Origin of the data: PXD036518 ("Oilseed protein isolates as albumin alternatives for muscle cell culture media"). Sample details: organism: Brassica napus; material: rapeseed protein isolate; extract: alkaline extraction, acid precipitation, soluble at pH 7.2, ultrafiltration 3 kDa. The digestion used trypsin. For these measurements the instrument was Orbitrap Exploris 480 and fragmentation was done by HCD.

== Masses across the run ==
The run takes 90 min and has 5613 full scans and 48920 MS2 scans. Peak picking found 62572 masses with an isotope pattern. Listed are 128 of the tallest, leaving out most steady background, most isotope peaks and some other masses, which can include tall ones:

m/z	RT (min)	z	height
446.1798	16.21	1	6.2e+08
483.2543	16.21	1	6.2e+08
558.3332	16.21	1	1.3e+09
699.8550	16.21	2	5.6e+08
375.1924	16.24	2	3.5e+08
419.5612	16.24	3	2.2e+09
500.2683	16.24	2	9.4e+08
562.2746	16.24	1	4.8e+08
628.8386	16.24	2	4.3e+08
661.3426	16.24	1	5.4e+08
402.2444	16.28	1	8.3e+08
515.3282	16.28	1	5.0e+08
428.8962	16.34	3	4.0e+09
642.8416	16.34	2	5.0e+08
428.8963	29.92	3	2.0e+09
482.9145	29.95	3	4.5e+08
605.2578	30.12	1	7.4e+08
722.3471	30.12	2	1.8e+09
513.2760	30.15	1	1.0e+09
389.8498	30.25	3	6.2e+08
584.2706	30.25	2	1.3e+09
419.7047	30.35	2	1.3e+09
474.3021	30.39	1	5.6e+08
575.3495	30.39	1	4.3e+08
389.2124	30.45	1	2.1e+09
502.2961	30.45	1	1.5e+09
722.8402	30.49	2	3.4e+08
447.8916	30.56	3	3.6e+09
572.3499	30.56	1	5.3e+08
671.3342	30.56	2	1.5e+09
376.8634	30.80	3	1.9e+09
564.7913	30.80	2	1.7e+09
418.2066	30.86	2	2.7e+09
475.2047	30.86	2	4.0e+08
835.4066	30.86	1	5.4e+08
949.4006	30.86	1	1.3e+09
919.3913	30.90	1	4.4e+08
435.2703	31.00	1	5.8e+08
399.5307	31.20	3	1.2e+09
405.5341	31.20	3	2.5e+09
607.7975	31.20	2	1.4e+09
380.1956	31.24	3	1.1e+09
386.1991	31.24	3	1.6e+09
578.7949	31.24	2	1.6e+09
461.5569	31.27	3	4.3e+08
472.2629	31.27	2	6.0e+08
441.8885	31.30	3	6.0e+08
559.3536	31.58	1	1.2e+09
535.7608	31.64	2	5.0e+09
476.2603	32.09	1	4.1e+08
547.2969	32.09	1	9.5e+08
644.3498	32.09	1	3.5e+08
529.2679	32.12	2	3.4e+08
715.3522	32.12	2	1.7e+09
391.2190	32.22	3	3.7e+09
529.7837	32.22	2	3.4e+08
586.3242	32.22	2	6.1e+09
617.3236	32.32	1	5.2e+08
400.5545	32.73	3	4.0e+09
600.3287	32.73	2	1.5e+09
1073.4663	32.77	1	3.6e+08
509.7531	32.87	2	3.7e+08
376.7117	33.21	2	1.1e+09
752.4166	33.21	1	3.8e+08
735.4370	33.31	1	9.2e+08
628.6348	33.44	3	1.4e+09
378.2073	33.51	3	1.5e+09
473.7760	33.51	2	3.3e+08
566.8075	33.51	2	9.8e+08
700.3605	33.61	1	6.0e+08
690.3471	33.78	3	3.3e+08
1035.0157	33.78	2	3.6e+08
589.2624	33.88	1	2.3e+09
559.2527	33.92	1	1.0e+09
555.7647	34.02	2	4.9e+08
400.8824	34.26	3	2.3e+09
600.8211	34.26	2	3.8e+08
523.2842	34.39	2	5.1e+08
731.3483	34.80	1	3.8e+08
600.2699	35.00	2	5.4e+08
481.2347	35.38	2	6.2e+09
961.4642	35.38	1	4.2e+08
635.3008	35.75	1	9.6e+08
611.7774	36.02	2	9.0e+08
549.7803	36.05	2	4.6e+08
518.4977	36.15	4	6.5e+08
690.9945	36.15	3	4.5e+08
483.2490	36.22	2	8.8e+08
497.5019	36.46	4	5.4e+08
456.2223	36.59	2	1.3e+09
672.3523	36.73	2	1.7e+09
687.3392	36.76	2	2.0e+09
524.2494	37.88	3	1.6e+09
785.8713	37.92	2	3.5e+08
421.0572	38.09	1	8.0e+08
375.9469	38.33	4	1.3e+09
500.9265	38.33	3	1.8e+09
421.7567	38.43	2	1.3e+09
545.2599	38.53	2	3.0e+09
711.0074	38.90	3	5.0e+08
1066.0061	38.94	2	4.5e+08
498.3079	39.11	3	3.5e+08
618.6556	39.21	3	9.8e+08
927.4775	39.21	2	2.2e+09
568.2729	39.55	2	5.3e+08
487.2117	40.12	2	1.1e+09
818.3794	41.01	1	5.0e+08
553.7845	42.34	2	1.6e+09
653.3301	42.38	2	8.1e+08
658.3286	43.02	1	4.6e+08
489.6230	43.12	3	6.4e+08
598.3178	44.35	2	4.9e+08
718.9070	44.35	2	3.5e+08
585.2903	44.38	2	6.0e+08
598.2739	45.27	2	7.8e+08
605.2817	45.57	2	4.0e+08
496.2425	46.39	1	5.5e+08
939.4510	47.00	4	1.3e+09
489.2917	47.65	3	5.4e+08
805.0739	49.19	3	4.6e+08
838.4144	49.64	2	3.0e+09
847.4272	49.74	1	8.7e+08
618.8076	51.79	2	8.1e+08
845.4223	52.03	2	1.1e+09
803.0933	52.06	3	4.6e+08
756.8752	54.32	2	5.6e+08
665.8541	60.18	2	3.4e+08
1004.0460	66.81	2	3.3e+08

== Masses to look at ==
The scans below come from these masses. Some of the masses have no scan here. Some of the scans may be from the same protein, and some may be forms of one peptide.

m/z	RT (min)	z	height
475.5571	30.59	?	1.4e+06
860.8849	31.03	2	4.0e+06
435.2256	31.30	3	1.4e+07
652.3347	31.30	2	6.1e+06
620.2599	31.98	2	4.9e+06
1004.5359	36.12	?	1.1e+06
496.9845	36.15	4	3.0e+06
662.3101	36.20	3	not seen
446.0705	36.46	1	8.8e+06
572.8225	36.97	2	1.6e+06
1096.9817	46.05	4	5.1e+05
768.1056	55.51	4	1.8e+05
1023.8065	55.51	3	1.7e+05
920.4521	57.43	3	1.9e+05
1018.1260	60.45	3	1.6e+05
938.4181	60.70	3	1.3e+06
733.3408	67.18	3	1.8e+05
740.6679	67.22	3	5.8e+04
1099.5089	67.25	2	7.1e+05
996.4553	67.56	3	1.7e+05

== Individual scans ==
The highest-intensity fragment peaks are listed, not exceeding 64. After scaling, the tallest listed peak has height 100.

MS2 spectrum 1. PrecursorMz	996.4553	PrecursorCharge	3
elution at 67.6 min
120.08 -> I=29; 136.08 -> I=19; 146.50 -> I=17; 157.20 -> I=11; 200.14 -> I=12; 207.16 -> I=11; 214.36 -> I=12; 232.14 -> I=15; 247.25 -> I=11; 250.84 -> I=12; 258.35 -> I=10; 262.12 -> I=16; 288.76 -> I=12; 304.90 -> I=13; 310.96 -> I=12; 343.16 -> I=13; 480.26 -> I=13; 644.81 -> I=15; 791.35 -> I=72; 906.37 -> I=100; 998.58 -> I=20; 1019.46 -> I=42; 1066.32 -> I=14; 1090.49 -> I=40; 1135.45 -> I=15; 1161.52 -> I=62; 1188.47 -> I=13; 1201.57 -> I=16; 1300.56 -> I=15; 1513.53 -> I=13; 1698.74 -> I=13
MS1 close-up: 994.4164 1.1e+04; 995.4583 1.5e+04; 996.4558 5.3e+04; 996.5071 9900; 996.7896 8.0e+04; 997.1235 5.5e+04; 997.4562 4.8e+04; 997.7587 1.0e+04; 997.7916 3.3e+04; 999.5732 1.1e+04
Fragment annotation: 120.08 Imm-F, 232.14 y_2, 262.12 b_3, 343.16 internal-LND, 791.35 y_7, 906.37 y_8, 1019.46 y_9, 1090.49 y_10, 1161.52 y_11, 1300.56 b_12
Hits:
* GFGFVTMSNETELNDAIAALDGQNMEGR	90%
From: RRM domain-containing protein (HID58_001451, A0ABQ8EJL5)

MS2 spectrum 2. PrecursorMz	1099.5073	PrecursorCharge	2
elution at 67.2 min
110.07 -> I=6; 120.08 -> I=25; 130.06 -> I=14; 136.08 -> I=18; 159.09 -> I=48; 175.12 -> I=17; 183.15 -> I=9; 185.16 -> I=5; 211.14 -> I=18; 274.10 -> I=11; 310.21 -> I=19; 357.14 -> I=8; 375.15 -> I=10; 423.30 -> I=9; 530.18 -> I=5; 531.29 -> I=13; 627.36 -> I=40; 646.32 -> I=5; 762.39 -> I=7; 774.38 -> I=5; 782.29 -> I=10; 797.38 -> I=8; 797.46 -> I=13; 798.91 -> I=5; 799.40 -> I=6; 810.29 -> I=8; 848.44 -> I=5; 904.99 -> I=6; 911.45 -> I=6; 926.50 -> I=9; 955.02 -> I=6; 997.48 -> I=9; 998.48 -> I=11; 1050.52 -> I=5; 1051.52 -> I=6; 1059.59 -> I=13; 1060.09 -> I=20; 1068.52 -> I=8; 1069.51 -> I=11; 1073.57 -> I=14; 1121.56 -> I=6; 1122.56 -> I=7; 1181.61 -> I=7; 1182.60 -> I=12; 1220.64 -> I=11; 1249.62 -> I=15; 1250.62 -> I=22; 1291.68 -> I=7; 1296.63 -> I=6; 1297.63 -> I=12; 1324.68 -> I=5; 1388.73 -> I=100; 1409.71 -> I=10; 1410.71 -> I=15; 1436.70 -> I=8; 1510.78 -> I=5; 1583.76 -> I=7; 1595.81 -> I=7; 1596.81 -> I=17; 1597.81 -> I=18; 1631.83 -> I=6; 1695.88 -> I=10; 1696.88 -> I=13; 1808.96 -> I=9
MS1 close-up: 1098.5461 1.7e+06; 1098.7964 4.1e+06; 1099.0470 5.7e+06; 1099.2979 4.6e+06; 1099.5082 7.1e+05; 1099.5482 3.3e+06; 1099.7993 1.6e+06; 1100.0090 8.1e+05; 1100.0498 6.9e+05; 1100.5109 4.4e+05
Fragment annotation: 120.08 Imm-F, 159.09 Imm-W, 175.12 y_1, 627.36 y_6, 782.29 a_7, 797.46 y_8, 810.29 b_7, 926.50 y_9, 1073.57 y_10, 1220.64 y_11, 1291.68 y_12, 1388.73 y_13, 1631.83 y_15
Hits:
* FDSGC[Carbamidomethyl]GWPAFFEGLPGAINR	90%
From: Peptide-methionine (R)-S-oxide reductase (DARMORV10_A03P30210.1, A0A816VJY6)
Looks chimeric with: TGDTIATHPGVAQWFYNDGNQPLVIVSVLDLASHQNQLDR, 4+, precursor 1098.30. Ions: 274.10 b_3, 375.15 b_4, 531.29 y_4, 797.38 b_8, 997.48 y_8, 1050.52 b_11, 1068.52 y_9, 1121.56 b_12, 1181.61 y_10, 1249.62 b_13, 1296.63 y_11, 1409.71 y_12, 1595.81 y_14

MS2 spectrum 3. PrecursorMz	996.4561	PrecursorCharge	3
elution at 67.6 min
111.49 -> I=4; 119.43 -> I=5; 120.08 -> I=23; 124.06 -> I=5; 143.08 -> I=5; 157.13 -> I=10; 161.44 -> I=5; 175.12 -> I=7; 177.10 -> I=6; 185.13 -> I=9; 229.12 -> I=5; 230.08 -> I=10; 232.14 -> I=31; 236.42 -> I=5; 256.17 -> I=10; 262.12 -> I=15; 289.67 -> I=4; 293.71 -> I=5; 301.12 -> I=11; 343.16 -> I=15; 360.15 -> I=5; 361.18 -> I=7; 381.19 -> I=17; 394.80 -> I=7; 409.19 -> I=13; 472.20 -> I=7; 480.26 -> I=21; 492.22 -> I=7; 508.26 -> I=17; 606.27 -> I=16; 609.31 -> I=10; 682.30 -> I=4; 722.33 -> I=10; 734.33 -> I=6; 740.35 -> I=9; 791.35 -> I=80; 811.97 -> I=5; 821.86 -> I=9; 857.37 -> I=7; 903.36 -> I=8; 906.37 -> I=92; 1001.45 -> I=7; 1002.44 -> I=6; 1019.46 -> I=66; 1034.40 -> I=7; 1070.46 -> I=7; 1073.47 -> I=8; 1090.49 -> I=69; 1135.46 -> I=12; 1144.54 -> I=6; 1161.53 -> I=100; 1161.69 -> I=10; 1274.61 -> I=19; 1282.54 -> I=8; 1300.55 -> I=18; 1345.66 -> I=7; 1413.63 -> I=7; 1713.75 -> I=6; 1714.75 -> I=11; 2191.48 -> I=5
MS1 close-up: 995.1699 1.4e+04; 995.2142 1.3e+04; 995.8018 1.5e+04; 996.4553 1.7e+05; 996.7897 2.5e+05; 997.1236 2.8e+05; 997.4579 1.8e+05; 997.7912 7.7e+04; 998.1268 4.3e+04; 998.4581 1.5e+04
Same precursor as scan 1 and at about the same time. Recurring here: scan 1's b_3, b_12, y_2, y_7, y_8, y_9, y_10 and y_11.
Fragment annotation: 120.08 Imm-F, 143.08 internal-AA, 157.13 internal-AI-CO, 175.12 y_1, 177.10 a_2, 185.13 internal-AI, 229.12 internal-LD, 230.08 internal-ND, 232.14 y_2, 256.17 internal-AIA, 262.12 b_3, 301.12 internal-NDA, 343.16 internal-LND, 361.18 y_3, 381.19 a_4, 409.19 b_4, 472.20 internal-ELND, 480.26 a_5, 492.22 y_4, 508.26 b_5, 606.27 y_5, 609.31 b_6, 722.33 b_7-H2O, 734.33 y_6, 740.35 b_7, 791.35 y_7, 906.37 y_8, 1001.45 y_9-H2O, 1019.46 y_9, 1070.46 b_10, 1073.47 y_10-NH3, 1090.49 y_10, 1161.53 y_11, 1274.61 y_12, 1282.54 b_12-H2O, 1300.55 b_12, 1345.66 y_13, 1413.63 b_13, 1713.75 b_16, 1714.75 b_16 isotope
Hits:
* GFGFVTMSNETELNDAIAALDGQNMEGR	99%
From: RRM domain-containing protein (HID58_001451, A0ABQ8EJL5)

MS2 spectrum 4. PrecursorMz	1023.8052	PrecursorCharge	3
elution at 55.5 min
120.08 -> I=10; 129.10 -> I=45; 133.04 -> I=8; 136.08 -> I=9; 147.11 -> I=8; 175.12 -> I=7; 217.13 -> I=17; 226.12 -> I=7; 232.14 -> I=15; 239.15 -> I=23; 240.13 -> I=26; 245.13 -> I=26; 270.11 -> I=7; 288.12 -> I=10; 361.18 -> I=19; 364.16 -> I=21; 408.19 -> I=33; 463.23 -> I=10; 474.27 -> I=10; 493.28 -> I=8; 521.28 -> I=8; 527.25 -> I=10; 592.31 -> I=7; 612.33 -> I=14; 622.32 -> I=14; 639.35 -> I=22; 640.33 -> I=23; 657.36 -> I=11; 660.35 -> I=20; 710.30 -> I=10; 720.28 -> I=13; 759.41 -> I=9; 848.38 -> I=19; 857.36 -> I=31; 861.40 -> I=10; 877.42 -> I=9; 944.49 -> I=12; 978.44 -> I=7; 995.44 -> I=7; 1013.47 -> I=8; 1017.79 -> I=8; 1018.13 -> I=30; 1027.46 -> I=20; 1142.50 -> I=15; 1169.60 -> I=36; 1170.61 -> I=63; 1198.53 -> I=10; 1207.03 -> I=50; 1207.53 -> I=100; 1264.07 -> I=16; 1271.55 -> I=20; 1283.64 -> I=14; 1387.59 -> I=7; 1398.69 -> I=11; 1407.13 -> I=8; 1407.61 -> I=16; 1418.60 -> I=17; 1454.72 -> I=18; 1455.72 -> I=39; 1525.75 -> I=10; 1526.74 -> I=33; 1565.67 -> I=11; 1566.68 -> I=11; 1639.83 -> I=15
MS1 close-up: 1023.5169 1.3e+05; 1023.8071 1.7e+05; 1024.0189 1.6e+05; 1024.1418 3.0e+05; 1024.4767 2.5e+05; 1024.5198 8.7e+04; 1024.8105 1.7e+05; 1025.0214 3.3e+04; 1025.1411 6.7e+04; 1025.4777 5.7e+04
Fragment annotation: 120.08 b_2-H2O^2, 129.10 y_1-H2O, 133.04 Imm-C(cam), 136.08 Imm-Y, 147.11 y_1, 239.15 b_2-H2O, 240.13 b_2-NH3, 270.11 internal-GTE-H2O, 288.12 internal-GTE, 364.16 y_3, 463.23 y_4, 527.25 b_5-NH3, 639.35 b_6-H2O, 640.33 b_6-NH3, 657.36 b_6, 710.30 y_6, 857.36 y_7, 1013.47 b_18-NH3^2, 1017.79 precursor-H2O^3, 1018.13 precursor-NH3^3, 1027.46 y_9, 1142.50 y_10, 1207.03 y_21^2, 1207.53 y_21^2 isotope, 1271.55 y_11, 1407.13 y_25^2, 1418.60 y_12, 1565.67 y_13, 1566.68 y_13 isotope
Hits:
* QKGTEIPGTGEYDKFFEDGIFSC[Carbamidomethyl]VGC[Carbamidomethyl]K	90%
From: Peptide-methionine (R)-S-oxide reductase (DARMORV10_A03P30210.1, A0A816VJY6)

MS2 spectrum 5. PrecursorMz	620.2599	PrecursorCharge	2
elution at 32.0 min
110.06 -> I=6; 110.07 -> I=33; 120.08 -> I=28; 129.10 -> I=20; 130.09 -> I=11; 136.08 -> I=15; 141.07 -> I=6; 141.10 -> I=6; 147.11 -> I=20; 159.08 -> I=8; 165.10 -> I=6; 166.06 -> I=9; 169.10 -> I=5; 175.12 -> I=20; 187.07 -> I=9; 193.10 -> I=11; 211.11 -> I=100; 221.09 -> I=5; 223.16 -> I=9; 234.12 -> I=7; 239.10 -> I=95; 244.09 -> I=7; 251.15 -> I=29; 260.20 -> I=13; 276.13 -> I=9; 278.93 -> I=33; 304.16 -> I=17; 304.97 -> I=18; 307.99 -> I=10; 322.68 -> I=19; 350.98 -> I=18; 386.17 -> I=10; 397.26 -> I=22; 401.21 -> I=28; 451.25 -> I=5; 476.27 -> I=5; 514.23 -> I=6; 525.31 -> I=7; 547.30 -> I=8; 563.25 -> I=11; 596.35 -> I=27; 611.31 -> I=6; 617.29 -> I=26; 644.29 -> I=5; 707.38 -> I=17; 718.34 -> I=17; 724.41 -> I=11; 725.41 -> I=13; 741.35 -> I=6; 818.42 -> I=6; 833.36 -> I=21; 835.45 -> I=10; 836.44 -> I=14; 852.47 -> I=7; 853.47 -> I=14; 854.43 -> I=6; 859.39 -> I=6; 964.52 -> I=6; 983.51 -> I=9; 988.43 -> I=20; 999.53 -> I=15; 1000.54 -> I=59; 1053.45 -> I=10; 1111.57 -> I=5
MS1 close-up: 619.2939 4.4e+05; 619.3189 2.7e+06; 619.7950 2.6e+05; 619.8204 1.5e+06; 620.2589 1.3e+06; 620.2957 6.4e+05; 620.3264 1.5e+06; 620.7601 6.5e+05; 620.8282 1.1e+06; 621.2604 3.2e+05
Fragment annotation: 136.08 Imm-Y, 159.08 a_2, 175.12 y_1, 187.07 b_2, 244.09 b_3, 304.16 y_2, 617.29 y_5, 718.34 y_6, 833.36 y_7, 1053.45 y_9
Hits:
* GEGYDTPTDER	90%
From: Peptide-methionine (R)-S-oxide reductase (DARMORV10_A03P30210.1, A0A816VJY6)

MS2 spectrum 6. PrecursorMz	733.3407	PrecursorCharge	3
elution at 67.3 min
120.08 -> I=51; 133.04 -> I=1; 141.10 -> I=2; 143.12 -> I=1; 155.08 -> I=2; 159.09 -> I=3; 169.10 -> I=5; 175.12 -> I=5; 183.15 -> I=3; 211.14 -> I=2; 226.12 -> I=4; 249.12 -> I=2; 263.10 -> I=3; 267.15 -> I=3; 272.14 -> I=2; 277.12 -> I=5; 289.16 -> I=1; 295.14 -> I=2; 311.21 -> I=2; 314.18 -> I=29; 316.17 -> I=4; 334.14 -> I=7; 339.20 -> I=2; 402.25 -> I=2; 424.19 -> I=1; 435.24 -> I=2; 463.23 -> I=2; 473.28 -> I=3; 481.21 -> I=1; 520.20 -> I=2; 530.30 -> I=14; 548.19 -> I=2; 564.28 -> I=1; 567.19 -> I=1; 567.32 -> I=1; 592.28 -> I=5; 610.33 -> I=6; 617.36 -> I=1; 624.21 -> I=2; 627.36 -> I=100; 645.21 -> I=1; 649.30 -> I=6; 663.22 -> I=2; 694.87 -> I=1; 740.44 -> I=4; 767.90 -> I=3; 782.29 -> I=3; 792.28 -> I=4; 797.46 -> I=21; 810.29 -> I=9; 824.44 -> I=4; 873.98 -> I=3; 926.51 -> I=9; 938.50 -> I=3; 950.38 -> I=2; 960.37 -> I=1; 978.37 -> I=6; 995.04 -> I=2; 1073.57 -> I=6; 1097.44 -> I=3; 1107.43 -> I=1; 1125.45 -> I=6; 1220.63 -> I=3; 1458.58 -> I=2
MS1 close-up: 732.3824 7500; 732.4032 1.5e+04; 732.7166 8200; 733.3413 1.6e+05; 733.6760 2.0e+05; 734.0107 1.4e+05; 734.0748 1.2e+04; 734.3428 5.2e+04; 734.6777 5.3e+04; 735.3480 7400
Same neutral mass as scan 2, at another charge and at about the same time. Shared peaks include that scan's b_7, y_1, y_6, y_8, y_9, y_10 and y_11.
Fragment annotation: 120.08 Imm-F, 133.04 Imm-C(cam), 141.10 internal-PA-CO, 155.08 internal-PG, 159.09 Imm-W, 169.10 internal-PA, 175.12 y_1, 183.15 internal-LP-CO, 211.14 internal-LP, 226.12 internal-PGA, 249.12 internal-FE-CO, 263.10 b_2, 267.15 internal-FF-CO, 272.14 y_2-NH3, 277.12 internal-FE, 289.16 y_2, 295.14 internal-FF, 314.18 y_6^2, 316.17 internal-PAF, 334.14 internal-FEG, 339.20 internal-LPGA, 402.25 y_3, 424.19 internal-FFE, 463.23 internal-PAFF, 473.28 y_4, 481.21 internal-FFEG, 530.30 y_5, 567.19 b_5, 592.28 internal-PAFFE, 610.33 y_6-NH3, 624.21 b_6, 627.36 y_6, 649.30 internal-PAFFEG, 694.87 y_13^2, 740.44 y_7, 782.29 a_7, 792.28 b_7-H2O, 797.46 y_8, 810.29 b_7, 926.51 y_9, 950.38 a_9, 960.37 b_9-H2O, 978.37 b_9, 1073.57 y_10, 1097.44 a_10, 1107.43 b_10-H2O, 1125.45 b_10, 1220.63 y_11, 1458.58 b_13
Hits:
* FDSGC[Carbamidomethyl]GWPAFFEGLPGAINR	99%
From: Peptide-methionine (R)-S-oxide reductase (DARMORV10_A03P30210.1, A0A816VJY6)

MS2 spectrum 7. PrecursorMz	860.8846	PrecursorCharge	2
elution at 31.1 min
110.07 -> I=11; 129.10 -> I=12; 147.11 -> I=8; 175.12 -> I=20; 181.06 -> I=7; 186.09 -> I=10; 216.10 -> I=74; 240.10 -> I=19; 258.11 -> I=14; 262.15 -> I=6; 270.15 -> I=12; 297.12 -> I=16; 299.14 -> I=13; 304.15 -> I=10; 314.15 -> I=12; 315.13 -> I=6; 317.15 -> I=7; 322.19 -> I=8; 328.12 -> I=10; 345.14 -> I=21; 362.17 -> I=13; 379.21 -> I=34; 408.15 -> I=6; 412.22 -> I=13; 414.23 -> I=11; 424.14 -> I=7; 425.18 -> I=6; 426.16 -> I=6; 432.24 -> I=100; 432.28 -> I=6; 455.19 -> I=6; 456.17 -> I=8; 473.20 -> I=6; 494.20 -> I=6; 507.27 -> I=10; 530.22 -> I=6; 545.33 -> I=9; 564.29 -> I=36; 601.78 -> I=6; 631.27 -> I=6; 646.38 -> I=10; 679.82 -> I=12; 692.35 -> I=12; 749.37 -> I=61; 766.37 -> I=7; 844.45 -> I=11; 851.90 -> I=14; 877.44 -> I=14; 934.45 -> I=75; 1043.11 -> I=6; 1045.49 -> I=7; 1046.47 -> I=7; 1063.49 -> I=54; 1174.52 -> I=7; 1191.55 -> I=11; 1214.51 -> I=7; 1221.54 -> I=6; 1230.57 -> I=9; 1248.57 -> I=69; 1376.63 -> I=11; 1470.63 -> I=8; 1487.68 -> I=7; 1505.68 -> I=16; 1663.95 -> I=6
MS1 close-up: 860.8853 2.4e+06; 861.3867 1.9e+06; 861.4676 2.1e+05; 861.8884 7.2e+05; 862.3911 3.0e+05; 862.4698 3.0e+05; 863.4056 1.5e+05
Fragment annotation: 175.12 y_1, 186.09 internal-QG, 216.10 b_2, 240.10 internal-QE-H2O, 258.11 internal-QE, 297.12 internal-EQG-H2O, 314.15 internal-QGQ, 315.13 internal-EQG, 317.15 a_3, 322.19 y_2, 328.12 b_3-NH3, 345.14 b_3, 379.21 y_3, 455.19 b_4-H2O, 456.17 b_4-NH3, 473.20 b_4, 507.27 y_4, 530.22 b_5, 564.29 y_5, 679.82 y_13-H2O^2, 692.35 y_6, 749.37 y_7, 877.44 y_8, 934.45 y_9, 1045.49 y_10-H2O, 1046.47 y_10-NH3, 1063.49 y_10, 1174.52 y_11-NH3, 1191.55 y_11, 1214.51 b_12, 1230.57 y_12-H2O, 1248.57 y_12, 1376.63 y_13, 1487.68 y_14-H2O, 1505.68 y_14
Hits:
* SQEQGQEGQGQGQGFR	99%
From: 11S globulin (DARMORV10_A10P02410.1, A0A817AT64)

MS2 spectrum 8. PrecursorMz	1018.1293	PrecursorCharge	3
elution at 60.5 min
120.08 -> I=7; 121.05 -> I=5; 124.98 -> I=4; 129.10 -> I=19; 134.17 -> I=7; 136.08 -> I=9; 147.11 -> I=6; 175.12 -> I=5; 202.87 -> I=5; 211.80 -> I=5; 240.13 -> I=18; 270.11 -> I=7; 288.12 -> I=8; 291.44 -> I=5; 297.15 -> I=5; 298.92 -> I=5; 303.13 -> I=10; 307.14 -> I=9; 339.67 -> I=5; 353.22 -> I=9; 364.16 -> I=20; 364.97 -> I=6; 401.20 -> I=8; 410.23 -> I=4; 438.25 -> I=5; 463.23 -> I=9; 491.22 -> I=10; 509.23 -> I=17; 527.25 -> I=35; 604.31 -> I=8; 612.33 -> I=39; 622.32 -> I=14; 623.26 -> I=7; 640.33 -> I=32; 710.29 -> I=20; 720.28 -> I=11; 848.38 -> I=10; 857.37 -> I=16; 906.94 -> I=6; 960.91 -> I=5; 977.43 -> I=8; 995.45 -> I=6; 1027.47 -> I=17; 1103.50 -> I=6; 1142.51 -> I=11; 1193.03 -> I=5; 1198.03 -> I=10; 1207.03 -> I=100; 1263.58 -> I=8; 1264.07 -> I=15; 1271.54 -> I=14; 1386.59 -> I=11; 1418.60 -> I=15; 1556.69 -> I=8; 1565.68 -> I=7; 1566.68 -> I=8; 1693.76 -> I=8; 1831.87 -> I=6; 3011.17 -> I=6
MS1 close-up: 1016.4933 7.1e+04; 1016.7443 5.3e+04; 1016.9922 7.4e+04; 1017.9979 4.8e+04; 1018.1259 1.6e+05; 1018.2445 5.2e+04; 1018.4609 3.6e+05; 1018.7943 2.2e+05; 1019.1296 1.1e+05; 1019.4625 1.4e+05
Relative to scan 4, this peptide measures about 17.03 Da lighter. The peaks in common include that scan's y_6, y_7, y_9, y_10, y_11, y_12, y_13 and y_21^2. Shifted by that mass: scan 4's b_6 to 640.33.
Fragment annotation: 120.08 Imm-F, 129.10 y_1-H2O, 136.08 Imm-Y, 147.11 y_1, 240.13 b_2, 270.11 internal-GTE-H2O, 288.12 internal-GTE, 297.15 b_3, 307.14 y_2, 364.16 y_3, 401.20 internal-GTEI, 463.23 y_4, 509.23 b_5-H2O, 527.25 b_5, 612.33 a_6, 622.32 b_6-H2O, 623.26 y_5, 640.33 b_6, 710.29 y_6, 857.37 y_7, 977.43 y_16-H2O^2, 1027.47 y_9, 1142.51 y_10, 1198.03 y_21-H2O^2, 1207.03 y_21^2, 1263.58 y_22^2, 1271.54 y_11, 1418.60 y_12, 1565.68 y_13, 1566.68 y_13 isotope, 1693.76 y_14
Hits:
* [Gln->pyro-Glu]-QKGTEIPGTGEYDKFFEDGIFSC[Carbamidomethyl]VGC[Carbamidomethyl]K	99%
From: Peptide-methionine (R)-S-oxide reductase (DARMORV10_A03P30210.1, A0A816VJY6)

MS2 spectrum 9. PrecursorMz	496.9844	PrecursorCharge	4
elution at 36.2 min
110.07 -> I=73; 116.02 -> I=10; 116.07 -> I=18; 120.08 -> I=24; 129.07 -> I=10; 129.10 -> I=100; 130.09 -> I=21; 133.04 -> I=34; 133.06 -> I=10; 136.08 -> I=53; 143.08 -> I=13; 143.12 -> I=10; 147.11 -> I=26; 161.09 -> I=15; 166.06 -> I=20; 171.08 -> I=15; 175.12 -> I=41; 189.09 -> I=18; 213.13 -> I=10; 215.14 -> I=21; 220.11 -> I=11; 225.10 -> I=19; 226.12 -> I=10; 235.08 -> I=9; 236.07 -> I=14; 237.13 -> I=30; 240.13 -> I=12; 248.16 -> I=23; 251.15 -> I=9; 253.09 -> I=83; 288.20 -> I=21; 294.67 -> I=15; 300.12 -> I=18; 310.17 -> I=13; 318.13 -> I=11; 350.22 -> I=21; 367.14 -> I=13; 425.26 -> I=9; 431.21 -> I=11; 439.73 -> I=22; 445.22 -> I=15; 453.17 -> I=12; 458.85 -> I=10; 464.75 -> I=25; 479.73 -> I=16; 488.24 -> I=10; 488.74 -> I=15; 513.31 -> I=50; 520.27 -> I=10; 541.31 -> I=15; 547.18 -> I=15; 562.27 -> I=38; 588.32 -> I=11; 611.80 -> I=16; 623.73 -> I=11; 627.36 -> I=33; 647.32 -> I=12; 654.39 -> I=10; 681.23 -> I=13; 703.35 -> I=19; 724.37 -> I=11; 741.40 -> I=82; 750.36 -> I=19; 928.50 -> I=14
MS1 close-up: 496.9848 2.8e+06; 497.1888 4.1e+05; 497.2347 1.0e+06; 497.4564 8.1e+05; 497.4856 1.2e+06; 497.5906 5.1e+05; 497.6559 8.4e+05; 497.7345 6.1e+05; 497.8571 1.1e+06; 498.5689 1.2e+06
Fragment annotation: 110.07 Imm-H, 116.07 y_2-NH3^2, 129.10 y_1-H2O, 130.09 y_1-NH3, 133.04 Imm-C(cam), 147.11 y_1, 161.09 a_2, 171.08 b_2-H2O, 189.09 b_2, 248.16 y_2, 300.12 b_3-H2O, 318.13 b_3, 431.21 b_4, 541.31 y_5, 562.27 y_10^2, 611.80 y_11^2, 647.32 y_12^2, 654.39 y_6
Hits:
* STEITC[Carbamidomethyl]AVC[Carbamidomethyl]DGHLGHVTK	99%
From: Peptide-methionine (R)-S-oxide reductase (DARMORV10_A03P30210.1, A0A816VJY6)

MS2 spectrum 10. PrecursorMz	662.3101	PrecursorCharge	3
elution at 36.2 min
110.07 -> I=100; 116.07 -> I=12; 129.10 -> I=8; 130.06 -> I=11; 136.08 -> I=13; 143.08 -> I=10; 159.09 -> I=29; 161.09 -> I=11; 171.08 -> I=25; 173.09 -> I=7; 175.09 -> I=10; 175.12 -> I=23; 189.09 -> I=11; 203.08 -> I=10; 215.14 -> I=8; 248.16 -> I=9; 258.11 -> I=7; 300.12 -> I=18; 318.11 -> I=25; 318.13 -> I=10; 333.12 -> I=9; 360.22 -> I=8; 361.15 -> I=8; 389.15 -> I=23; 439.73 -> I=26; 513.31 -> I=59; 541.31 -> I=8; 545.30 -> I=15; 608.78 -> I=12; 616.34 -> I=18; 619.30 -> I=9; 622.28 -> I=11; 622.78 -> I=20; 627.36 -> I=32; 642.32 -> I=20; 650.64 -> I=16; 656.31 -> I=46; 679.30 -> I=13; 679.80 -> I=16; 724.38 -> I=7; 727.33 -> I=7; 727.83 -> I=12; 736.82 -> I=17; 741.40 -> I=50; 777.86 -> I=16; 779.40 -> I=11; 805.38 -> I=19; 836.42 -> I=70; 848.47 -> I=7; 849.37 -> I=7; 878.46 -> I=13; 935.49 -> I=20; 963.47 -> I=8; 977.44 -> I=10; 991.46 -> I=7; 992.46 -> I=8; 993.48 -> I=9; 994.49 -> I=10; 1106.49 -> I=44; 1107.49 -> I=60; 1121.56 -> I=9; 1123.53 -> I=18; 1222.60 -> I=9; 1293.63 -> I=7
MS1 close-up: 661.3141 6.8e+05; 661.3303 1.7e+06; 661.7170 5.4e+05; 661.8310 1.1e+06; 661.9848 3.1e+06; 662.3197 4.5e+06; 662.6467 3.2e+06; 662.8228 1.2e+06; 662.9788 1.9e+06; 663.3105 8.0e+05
The same neutral mass as scan 9, at another charge and at about the same time. Recurring here: that scan's b_2, b_3, y_2 and y_5.
Fragment annotation: 110.07 Imm-H, 116.07 y_2-NH3^2, 129.10 y_1-H2O, 161.09 a_2, 171.08 b_2-H2O, 189.09 b_2, 248.16 y_2, 300.12 b_3-H2O, 318.13 b_3, 333.12 internal-TC[Carbamidomethyl]A, 541.31 y_5, 727.33 y_13^2, 727.83 y_13^2 isotope, 777.86 y_14^2, 848.47 y_8, 1123.53 y_10, 1222.60 y_11, 1293.63 y_12
Hits:
* STEITC[Carbamidomethyl]AVC[Carbamidomethyl]DGHLGHVTK	99%
From: Peptide-methionine (R)-S-oxide reductase (DARMORV10_A03P30210.1, A0A816VJY6)

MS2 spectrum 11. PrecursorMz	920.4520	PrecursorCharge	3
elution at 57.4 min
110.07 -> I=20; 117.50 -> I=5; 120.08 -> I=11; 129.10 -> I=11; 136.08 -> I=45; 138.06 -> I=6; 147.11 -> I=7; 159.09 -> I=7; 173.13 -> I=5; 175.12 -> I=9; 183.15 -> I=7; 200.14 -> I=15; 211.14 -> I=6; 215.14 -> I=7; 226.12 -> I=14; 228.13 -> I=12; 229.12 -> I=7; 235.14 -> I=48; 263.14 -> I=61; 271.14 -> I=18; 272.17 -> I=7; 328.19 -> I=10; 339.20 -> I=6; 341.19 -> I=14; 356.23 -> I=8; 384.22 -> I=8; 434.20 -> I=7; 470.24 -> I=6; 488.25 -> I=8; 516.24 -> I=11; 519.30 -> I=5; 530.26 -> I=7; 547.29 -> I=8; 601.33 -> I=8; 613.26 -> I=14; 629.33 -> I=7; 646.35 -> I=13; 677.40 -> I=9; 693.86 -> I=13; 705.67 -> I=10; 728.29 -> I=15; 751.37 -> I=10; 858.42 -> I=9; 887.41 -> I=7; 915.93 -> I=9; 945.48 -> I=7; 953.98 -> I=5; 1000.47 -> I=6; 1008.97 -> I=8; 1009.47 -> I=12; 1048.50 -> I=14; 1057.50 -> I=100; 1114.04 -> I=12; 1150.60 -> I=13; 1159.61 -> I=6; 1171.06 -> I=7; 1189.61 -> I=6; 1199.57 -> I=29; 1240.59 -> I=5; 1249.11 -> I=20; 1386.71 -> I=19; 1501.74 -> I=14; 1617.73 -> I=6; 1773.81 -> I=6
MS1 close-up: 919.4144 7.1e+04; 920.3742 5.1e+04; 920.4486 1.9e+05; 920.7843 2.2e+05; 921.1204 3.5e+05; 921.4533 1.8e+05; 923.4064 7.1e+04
Fragment annotation: 110.07 Imm-H, 120.08 Imm-F, 129.10 y_1-H2O, 136.08 Imm-Y, 147.11 y_1, 159.09 Imm-W, 183.15 internal-LP-CO, 200.14 internal-NL-CO, 211.14 internal-LP, 228.13 internal-NL, 235.14 a_2, 263.14 b_2, 271.14 internal-VGN, 341.19 y_3, 384.22 internal-VGNL, 434.20 internal-YVGN, 470.24 y_4, 516.24 b_5-NH3, 613.26 internal-PWDVD, 629.33 b_6-NH3, 646.35 b_6, 693.86 y_12^2, 728.29 internal-PWDVDN[Deamidated], 751.37 y_13^2, 858.42 y_15^2, 915.93 y_16^2, 1008.97 y_17^2, 1009.47 y_17^2 isotope, 1048.50 y_18-H2O^2, 1057.50 y_18^2, 1114.04 y_19^2, 1171.06 y_20^2, 1199.57 y_21^2, 1240.59 b_11-H2O, 1249.11 y_22^2, 1386.71 y_12, 1501.74 y_13
Hits:
* VYVGNLPWDVDN[Deamidated]GRLEQVFSEHGK	99%
From: RRM domain-containing protein (HID58_001451, A0ABQ8EJL5)

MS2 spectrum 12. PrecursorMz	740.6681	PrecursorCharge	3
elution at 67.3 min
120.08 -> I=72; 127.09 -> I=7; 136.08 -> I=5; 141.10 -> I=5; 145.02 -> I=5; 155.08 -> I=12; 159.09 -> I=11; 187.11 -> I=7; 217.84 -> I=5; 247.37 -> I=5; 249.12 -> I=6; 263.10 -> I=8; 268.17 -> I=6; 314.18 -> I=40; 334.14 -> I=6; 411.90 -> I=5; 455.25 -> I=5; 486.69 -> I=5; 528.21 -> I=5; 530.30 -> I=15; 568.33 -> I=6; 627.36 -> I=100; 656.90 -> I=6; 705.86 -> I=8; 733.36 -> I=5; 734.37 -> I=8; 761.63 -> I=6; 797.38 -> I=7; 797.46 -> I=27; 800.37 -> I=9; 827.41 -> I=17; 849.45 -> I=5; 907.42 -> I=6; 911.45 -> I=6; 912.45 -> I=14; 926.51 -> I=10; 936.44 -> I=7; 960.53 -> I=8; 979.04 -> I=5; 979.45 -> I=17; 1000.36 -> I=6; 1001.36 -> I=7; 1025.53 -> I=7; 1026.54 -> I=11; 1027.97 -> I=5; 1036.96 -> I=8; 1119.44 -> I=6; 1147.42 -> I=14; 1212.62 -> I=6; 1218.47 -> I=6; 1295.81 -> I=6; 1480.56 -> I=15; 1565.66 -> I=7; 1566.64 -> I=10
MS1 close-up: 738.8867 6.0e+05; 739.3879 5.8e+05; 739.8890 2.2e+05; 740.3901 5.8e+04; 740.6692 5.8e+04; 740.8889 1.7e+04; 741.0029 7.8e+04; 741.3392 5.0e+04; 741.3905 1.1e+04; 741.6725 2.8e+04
Fragment annotation: none made
Hits: no confident match

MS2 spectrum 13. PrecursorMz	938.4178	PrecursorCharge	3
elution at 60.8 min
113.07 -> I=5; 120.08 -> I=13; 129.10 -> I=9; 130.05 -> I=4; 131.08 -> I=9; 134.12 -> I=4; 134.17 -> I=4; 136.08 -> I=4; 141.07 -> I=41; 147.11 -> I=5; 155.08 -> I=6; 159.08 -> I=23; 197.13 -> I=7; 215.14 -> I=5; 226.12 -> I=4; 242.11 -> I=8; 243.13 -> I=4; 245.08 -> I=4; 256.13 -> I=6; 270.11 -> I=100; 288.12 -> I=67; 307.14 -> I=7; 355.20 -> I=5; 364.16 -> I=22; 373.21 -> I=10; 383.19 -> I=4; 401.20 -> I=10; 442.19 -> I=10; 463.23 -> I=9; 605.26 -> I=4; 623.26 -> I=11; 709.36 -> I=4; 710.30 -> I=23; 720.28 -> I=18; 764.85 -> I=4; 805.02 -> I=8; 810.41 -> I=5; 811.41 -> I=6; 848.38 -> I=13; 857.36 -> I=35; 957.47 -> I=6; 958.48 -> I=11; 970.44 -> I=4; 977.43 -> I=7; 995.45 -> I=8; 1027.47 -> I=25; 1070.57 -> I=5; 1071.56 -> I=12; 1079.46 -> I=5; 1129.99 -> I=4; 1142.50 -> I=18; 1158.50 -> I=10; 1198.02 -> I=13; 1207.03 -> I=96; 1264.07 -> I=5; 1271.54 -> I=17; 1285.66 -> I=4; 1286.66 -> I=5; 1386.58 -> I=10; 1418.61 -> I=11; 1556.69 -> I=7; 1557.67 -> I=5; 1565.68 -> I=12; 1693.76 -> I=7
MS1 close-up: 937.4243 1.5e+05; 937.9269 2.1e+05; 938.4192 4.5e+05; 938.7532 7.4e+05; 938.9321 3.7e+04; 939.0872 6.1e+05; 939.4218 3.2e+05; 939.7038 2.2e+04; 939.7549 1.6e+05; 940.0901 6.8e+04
Against scan 4, this peptide measures about 256.16 Da lighter. Recurring here: scan 4's y_6, y_7, y_9, y_10, y_11, y_12, y_13 and y_21^2. Moved by the same mass: that scan's b_6 to 401.20 (b_4 here).
Fragment annotation: 120.08 Imm-F, 129.10 y_1-H2O, 131.08 a_2, 136.08 Imm-Y, 141.07 b_2-H2O, 147.11 y_1, 155.08 internal-PG, 159.08 b_2, 215.14 internal-EI-CO, 243.13 internal-EI, 245.08 internal-ED, 256.13 internal-PGT, 270.11 b_3-H2O, 288.12 b_3, 307.14 y_2, 364.16 y_3, 373.21 a_4, 383.19 b_4-H2O, 401.20 b_4, 442.19 internal-PGTGE, 463.23 y_4, 605.26 internal-PGTGEY, 623.26 y_5, 710.30 y_6, 857.36 y_7, 970.44 y_8, 977.43 y_16-H2O^2, 1027.47 y_9, 1079.46 y_18^2, 1129.99 y_19^2, 1142.50 y_10, 1158.50 y_20^2, 1198.02 y_21-H2O^2, 1207.03 y_21^2, 1271.54 y_11, 1418.61 y_12, 1565.68 y_13, 1693.76 y_14
Hits:
* GTEIPGTGEYDKFFEDGIFSC[Carbamidomethyl]VGC[Carbamidomethyl]K	99%
From: Peptide-methionine (R)-S-oxide reductase (DARMORV10_A03P30210.1, A0A816VJY6)

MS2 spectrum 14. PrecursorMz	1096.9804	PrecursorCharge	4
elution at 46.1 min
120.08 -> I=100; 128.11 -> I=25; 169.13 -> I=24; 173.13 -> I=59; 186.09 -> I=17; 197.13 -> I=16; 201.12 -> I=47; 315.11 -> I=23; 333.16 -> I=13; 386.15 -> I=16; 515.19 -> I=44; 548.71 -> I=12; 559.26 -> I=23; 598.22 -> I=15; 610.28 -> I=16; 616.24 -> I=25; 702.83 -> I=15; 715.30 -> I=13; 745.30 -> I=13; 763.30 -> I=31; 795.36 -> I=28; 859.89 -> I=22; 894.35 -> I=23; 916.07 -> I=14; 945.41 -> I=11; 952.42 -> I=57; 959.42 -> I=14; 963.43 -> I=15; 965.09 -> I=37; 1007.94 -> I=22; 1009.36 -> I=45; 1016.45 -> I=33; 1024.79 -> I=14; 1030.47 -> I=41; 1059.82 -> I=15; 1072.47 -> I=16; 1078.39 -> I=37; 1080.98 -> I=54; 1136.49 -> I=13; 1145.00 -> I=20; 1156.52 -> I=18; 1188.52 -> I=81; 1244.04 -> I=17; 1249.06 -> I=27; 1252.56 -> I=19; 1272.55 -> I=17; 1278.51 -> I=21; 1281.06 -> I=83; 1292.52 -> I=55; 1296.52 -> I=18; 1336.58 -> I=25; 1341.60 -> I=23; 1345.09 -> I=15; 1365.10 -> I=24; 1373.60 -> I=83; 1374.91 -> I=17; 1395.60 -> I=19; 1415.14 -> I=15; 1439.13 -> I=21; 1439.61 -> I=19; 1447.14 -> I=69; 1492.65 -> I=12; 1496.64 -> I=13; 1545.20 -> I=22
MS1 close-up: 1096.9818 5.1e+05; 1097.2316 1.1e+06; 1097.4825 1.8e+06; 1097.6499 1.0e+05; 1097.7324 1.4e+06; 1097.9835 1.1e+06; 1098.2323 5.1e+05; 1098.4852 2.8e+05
Fragment annotation: 120.08 Imm-F, 169.13 internal-PV-CO, 173.13 a_2, 186.09 internal-GQ, 197.13 internal-PV, 201.12 b_2, 315.11 internal-PGC[Carbamidomethyl], 333.16 internal-FGQ, 386.15 internal-PGC[Carbamidomethyl]A, 515.19 internal-PGC[Carbamidomethyl]AE, 559.26 y_4, 610.28 y_10^2, 616.24 internal-PGC[Carbamidomethyl]AET, 702.83 y_12^2, 715.30 b_7, 795.36 y_14^2, 859.89 y_15^2, 916.07 y_25^3, 945.41 b_9-H2O, 952.42 y_17^2, 963.43 b_9, 965.09 y_26^3, 1007.94 y_18-NH3^2, 1016.45 y_18^2, 1030.47 y_28^3, 1072.47 y_19-NH3^2, 1080.98 y_19^2, 1136.49 y_20-NH3^2, 1145.00 y_20^2, 1156.52 y_21-CH4SO^2, 1188.52 y_21^2, 1244.04 y_22-NH3^2, 1249.06 y_23-CH4SO^2, 1252.56 y_22^2, 1272.55 y_23-NH3^2, 1278.51 b_12-H2O, 1281.06 y_23^2, 1296.52 b_12, 1336.58 y_24-NH3^2, 1341.60 y_25-CH4SO^2, 1345.09 y_24^2, 1365.10 y_25-NH3^2, 1373.60 y_25^2, 1395.60 y_38^3, 1415.14 y_26-CH4SO^2, 1447.14 y_26^2, 1492.65 b_14, 1545.20 y_28^2
Hits:
* VTPGC[Carbamidomethyl]AETFMDSPVFGQGQSQEQGQEGQGQGQGFRDM[Oxidation]HQK	90%
From: 11S globulin (DARMORV10_A10P02410.1, A0A817AT64)

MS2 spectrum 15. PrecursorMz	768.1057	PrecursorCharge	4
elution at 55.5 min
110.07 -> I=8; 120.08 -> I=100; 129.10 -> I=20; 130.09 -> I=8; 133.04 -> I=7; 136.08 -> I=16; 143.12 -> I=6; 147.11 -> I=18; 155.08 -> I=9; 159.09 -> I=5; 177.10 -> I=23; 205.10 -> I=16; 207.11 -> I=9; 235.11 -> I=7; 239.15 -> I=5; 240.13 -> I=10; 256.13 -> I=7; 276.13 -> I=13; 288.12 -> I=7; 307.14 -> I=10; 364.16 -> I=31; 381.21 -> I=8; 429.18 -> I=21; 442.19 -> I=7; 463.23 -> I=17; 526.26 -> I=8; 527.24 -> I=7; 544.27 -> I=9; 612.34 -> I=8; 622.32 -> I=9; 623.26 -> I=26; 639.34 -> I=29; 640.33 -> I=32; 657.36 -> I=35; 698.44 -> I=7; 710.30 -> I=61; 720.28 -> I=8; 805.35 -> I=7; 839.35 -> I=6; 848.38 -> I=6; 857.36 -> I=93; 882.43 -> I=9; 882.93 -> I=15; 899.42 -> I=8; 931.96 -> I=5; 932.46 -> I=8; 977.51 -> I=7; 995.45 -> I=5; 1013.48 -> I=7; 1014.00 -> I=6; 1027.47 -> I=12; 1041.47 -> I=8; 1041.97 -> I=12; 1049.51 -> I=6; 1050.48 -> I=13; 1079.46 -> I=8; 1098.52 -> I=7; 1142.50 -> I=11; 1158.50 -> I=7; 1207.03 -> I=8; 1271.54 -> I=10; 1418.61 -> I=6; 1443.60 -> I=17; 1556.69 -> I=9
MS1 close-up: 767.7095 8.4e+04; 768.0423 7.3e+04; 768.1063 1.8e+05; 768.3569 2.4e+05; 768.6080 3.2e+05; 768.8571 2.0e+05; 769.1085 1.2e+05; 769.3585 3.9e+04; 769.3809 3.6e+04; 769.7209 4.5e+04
Same neutral mass as scan 4, in a different charge state and at about the same time. The peaks in common include scan 4's y_4, y_6, y_7, y_9, y_10, y_11, y_12 and y_21^2.
Fragment annotation: 120.08 b_2-H2O^2, 129.10 y_1-H2O, 130.09 y_1-NH3, 133.04 Imm-C(cam), 136.08 Imm-Y, 147.11 y_1, 155.08 internal-PG, 207.11 internal-FS-CO, 235.11 internal-FS, 239.15 b_2-H2O, 240.13 b_2-NH3, 256.13 internal-PGT, 288.12 internal-GTE, 307.14 y_2, 364.16 y_3, 429.18 y_7^2, 442.19 internal-PGTGE, 463.23 y_4, 526.26 b_5-H2O, 527.24 b_5-NH3, 544.27 b_5, 623.26 y_5, 639.34 b_6-H2O, 640.33 b_6-NH3, 657.36 b_6, 710.30 y_6, 839.35 y_7-H2O, 857.36 y_7, 1027.47 y_9, 1041.47 b_19-H2O^2, 1041.97 b_19-NH3^2, 1050.48 b_19^2, 1079.46 y_18^2, 1098.52 b_20-NH3^2, 1142.50 y_10, 1158.50 y_20^2, 1207.03 y_21^2, 1271.54 y_11, 1418.61 y_12
Hits:
* QKGTEIPGTGEYDKFFEDGIFSC[Carbamidomethyl]VGC[Carbamidomethyl]K	99%
From: Peptide-methionine (R)-S-oxide reductase (DARMORV10_A03P30210.1, A0A816VJY6)

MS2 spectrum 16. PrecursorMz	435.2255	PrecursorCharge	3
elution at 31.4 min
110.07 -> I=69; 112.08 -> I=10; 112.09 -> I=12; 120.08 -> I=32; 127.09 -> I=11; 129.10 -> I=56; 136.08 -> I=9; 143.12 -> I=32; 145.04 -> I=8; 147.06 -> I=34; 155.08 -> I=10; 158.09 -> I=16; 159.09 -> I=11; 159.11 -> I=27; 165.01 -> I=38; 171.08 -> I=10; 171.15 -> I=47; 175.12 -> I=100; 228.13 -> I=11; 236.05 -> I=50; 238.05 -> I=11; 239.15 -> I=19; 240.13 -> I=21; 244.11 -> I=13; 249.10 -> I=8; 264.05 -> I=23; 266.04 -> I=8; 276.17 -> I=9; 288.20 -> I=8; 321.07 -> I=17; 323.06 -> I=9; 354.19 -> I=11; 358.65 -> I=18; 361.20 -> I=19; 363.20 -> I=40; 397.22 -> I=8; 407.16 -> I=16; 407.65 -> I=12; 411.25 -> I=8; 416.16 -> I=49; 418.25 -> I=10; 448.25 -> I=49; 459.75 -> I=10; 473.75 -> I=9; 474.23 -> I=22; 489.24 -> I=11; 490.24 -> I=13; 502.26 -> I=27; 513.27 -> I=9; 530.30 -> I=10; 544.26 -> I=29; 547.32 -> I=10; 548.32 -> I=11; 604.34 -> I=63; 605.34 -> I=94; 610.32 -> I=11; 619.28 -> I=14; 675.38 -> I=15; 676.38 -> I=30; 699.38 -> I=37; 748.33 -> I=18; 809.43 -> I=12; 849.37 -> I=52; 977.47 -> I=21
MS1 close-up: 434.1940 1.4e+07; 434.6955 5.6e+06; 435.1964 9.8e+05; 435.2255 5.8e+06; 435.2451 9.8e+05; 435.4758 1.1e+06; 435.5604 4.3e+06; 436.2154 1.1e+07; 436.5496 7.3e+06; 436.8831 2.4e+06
Fragment annotation: 112.09 Imm-R-NH3, 158.09 y_1-NH3, 159.09 Imm-W, 171.15 a_2, 175.12 y_1, 361.20 y_2, 489.24 y_7^2, 490.24 y_3, 544.26 y_8-H2O^2, 619.28 y_4, 748.33 y_5, 849.37 y_6, 977.47 y_7
Hits:
* VVQKTEEEWR	99%
From: Peptide-methionine (R)-S-oxide reductase (DARMORV10_A03P30210.1, A0A816VJY6)

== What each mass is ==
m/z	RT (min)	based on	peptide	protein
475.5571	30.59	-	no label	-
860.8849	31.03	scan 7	SQEQGQEGQGQGQGFR	11S globulin (A0A817AT64)
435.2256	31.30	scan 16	VVQKTEEEWR	Peptide-methionine (R)-S-oxide reductase (A0A816VJY6)
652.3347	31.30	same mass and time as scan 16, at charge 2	VVQKTEEEWR	Peptide-methionine (R)-S-oxide reductase (A0A816VJY6)
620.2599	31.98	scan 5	GEGYDTPTDER	Peptide-methionine (R)-S-oxide reductase (A0A816VJY6)
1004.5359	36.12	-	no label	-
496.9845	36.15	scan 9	STEITC[Carbamidomethyl]AVC[Carbamidomethyl]DGHLGHVTK	Peptide-methionine (R)-S-oxide reductase (A0A816VJY6)
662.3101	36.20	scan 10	STEITC[Carbamidomethyl]AVC[Carbamidomethyl]DGHLGHVTK	Peptide-methionine (R)-S-oxide reductase (A0A816VJY6)
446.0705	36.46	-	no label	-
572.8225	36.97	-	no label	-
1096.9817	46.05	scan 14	VTPGC[Carbamidomethyl]AETFMDSPVFGQGQSQEQGQEGQGQGQGFRDM[Oxidation]HQK	11S globulin (A0A817AT64)
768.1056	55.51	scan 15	QKGTEIPGTGEYDKFFEDGIFSC[Carbamidomethyl]VGC[Carbamidomethyl]K	Peptide-methionine (R)-S-oxide reductase (A0A816VJY6)
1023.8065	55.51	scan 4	QKGTEIPGTGEYDKFFEDGIFSC[Carbamidomethyl]VGC[Carbamidomethyl]K	Peptide-methionine (R)-S-oxide reductase (A0A816VJY6)
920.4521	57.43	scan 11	VYVGNLPWDVDN[Deamidated]GRLEQVFSEHGK	RRM domain-containing protein (A0ABQ8EJL5)
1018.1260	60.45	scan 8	[Gln->pyro-Glu]-QKGTEIPGTGEYDKFFEDGIFSC[Carbamidomethyl]VGC[Carbamidomethyl]K	Peptide-methionine (R)-S-oxide reductase (A0A816VJY6)
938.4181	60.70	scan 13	GTEIPGTGEYDKFFEDGIFSC[Carbamidomethyl]VGC[Carbamidomethyl]K	Peptide-methionine (R)-S-oxide reductase (A0A816VJY6)
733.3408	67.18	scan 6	FDSGC[Carbamidomethyl]GWPAFFEGLPGAINR	Peptide-methionine (R)-S-oxide reductase (A0A816VJY6)
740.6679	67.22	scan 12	no label	-
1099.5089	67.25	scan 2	FDSGC[Carbamidomethyl]GWPAFFEGLPGAINR	Peptide-methionine (R)-S-oxide reductase (A0A816VJY6)
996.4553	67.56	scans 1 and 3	GFGFVTMSNETELNDAIAALDGQNMEGR	RRM domain-containing protein (A0ABQ8EJL5)

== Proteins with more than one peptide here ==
- Scans 1, 3 and 11: 2 peptides of RRM domain-containing protein (HID58_001451, A0ABQ8EJL5). These scans cover residues 269-292 and 309-336 of its 350 residues.
- Scans 2, 4, 5, 6, 8, 9, 10, 13, 15 and 16: 6 peptides of Peptide-methionine (R)-S-oxide reductase (DARMORV10_A03P30210.1, A0A816VJY6). These scans cover residues 8-17, 30-56, 66-85 and 93-121 of its 142 residues.
- Scans 7 and 14: 2 peptides of 11S globulin (DARMORV10_A10P02410.1, A0A817AT64). These scans cover residues 115-154 of its 478 residues.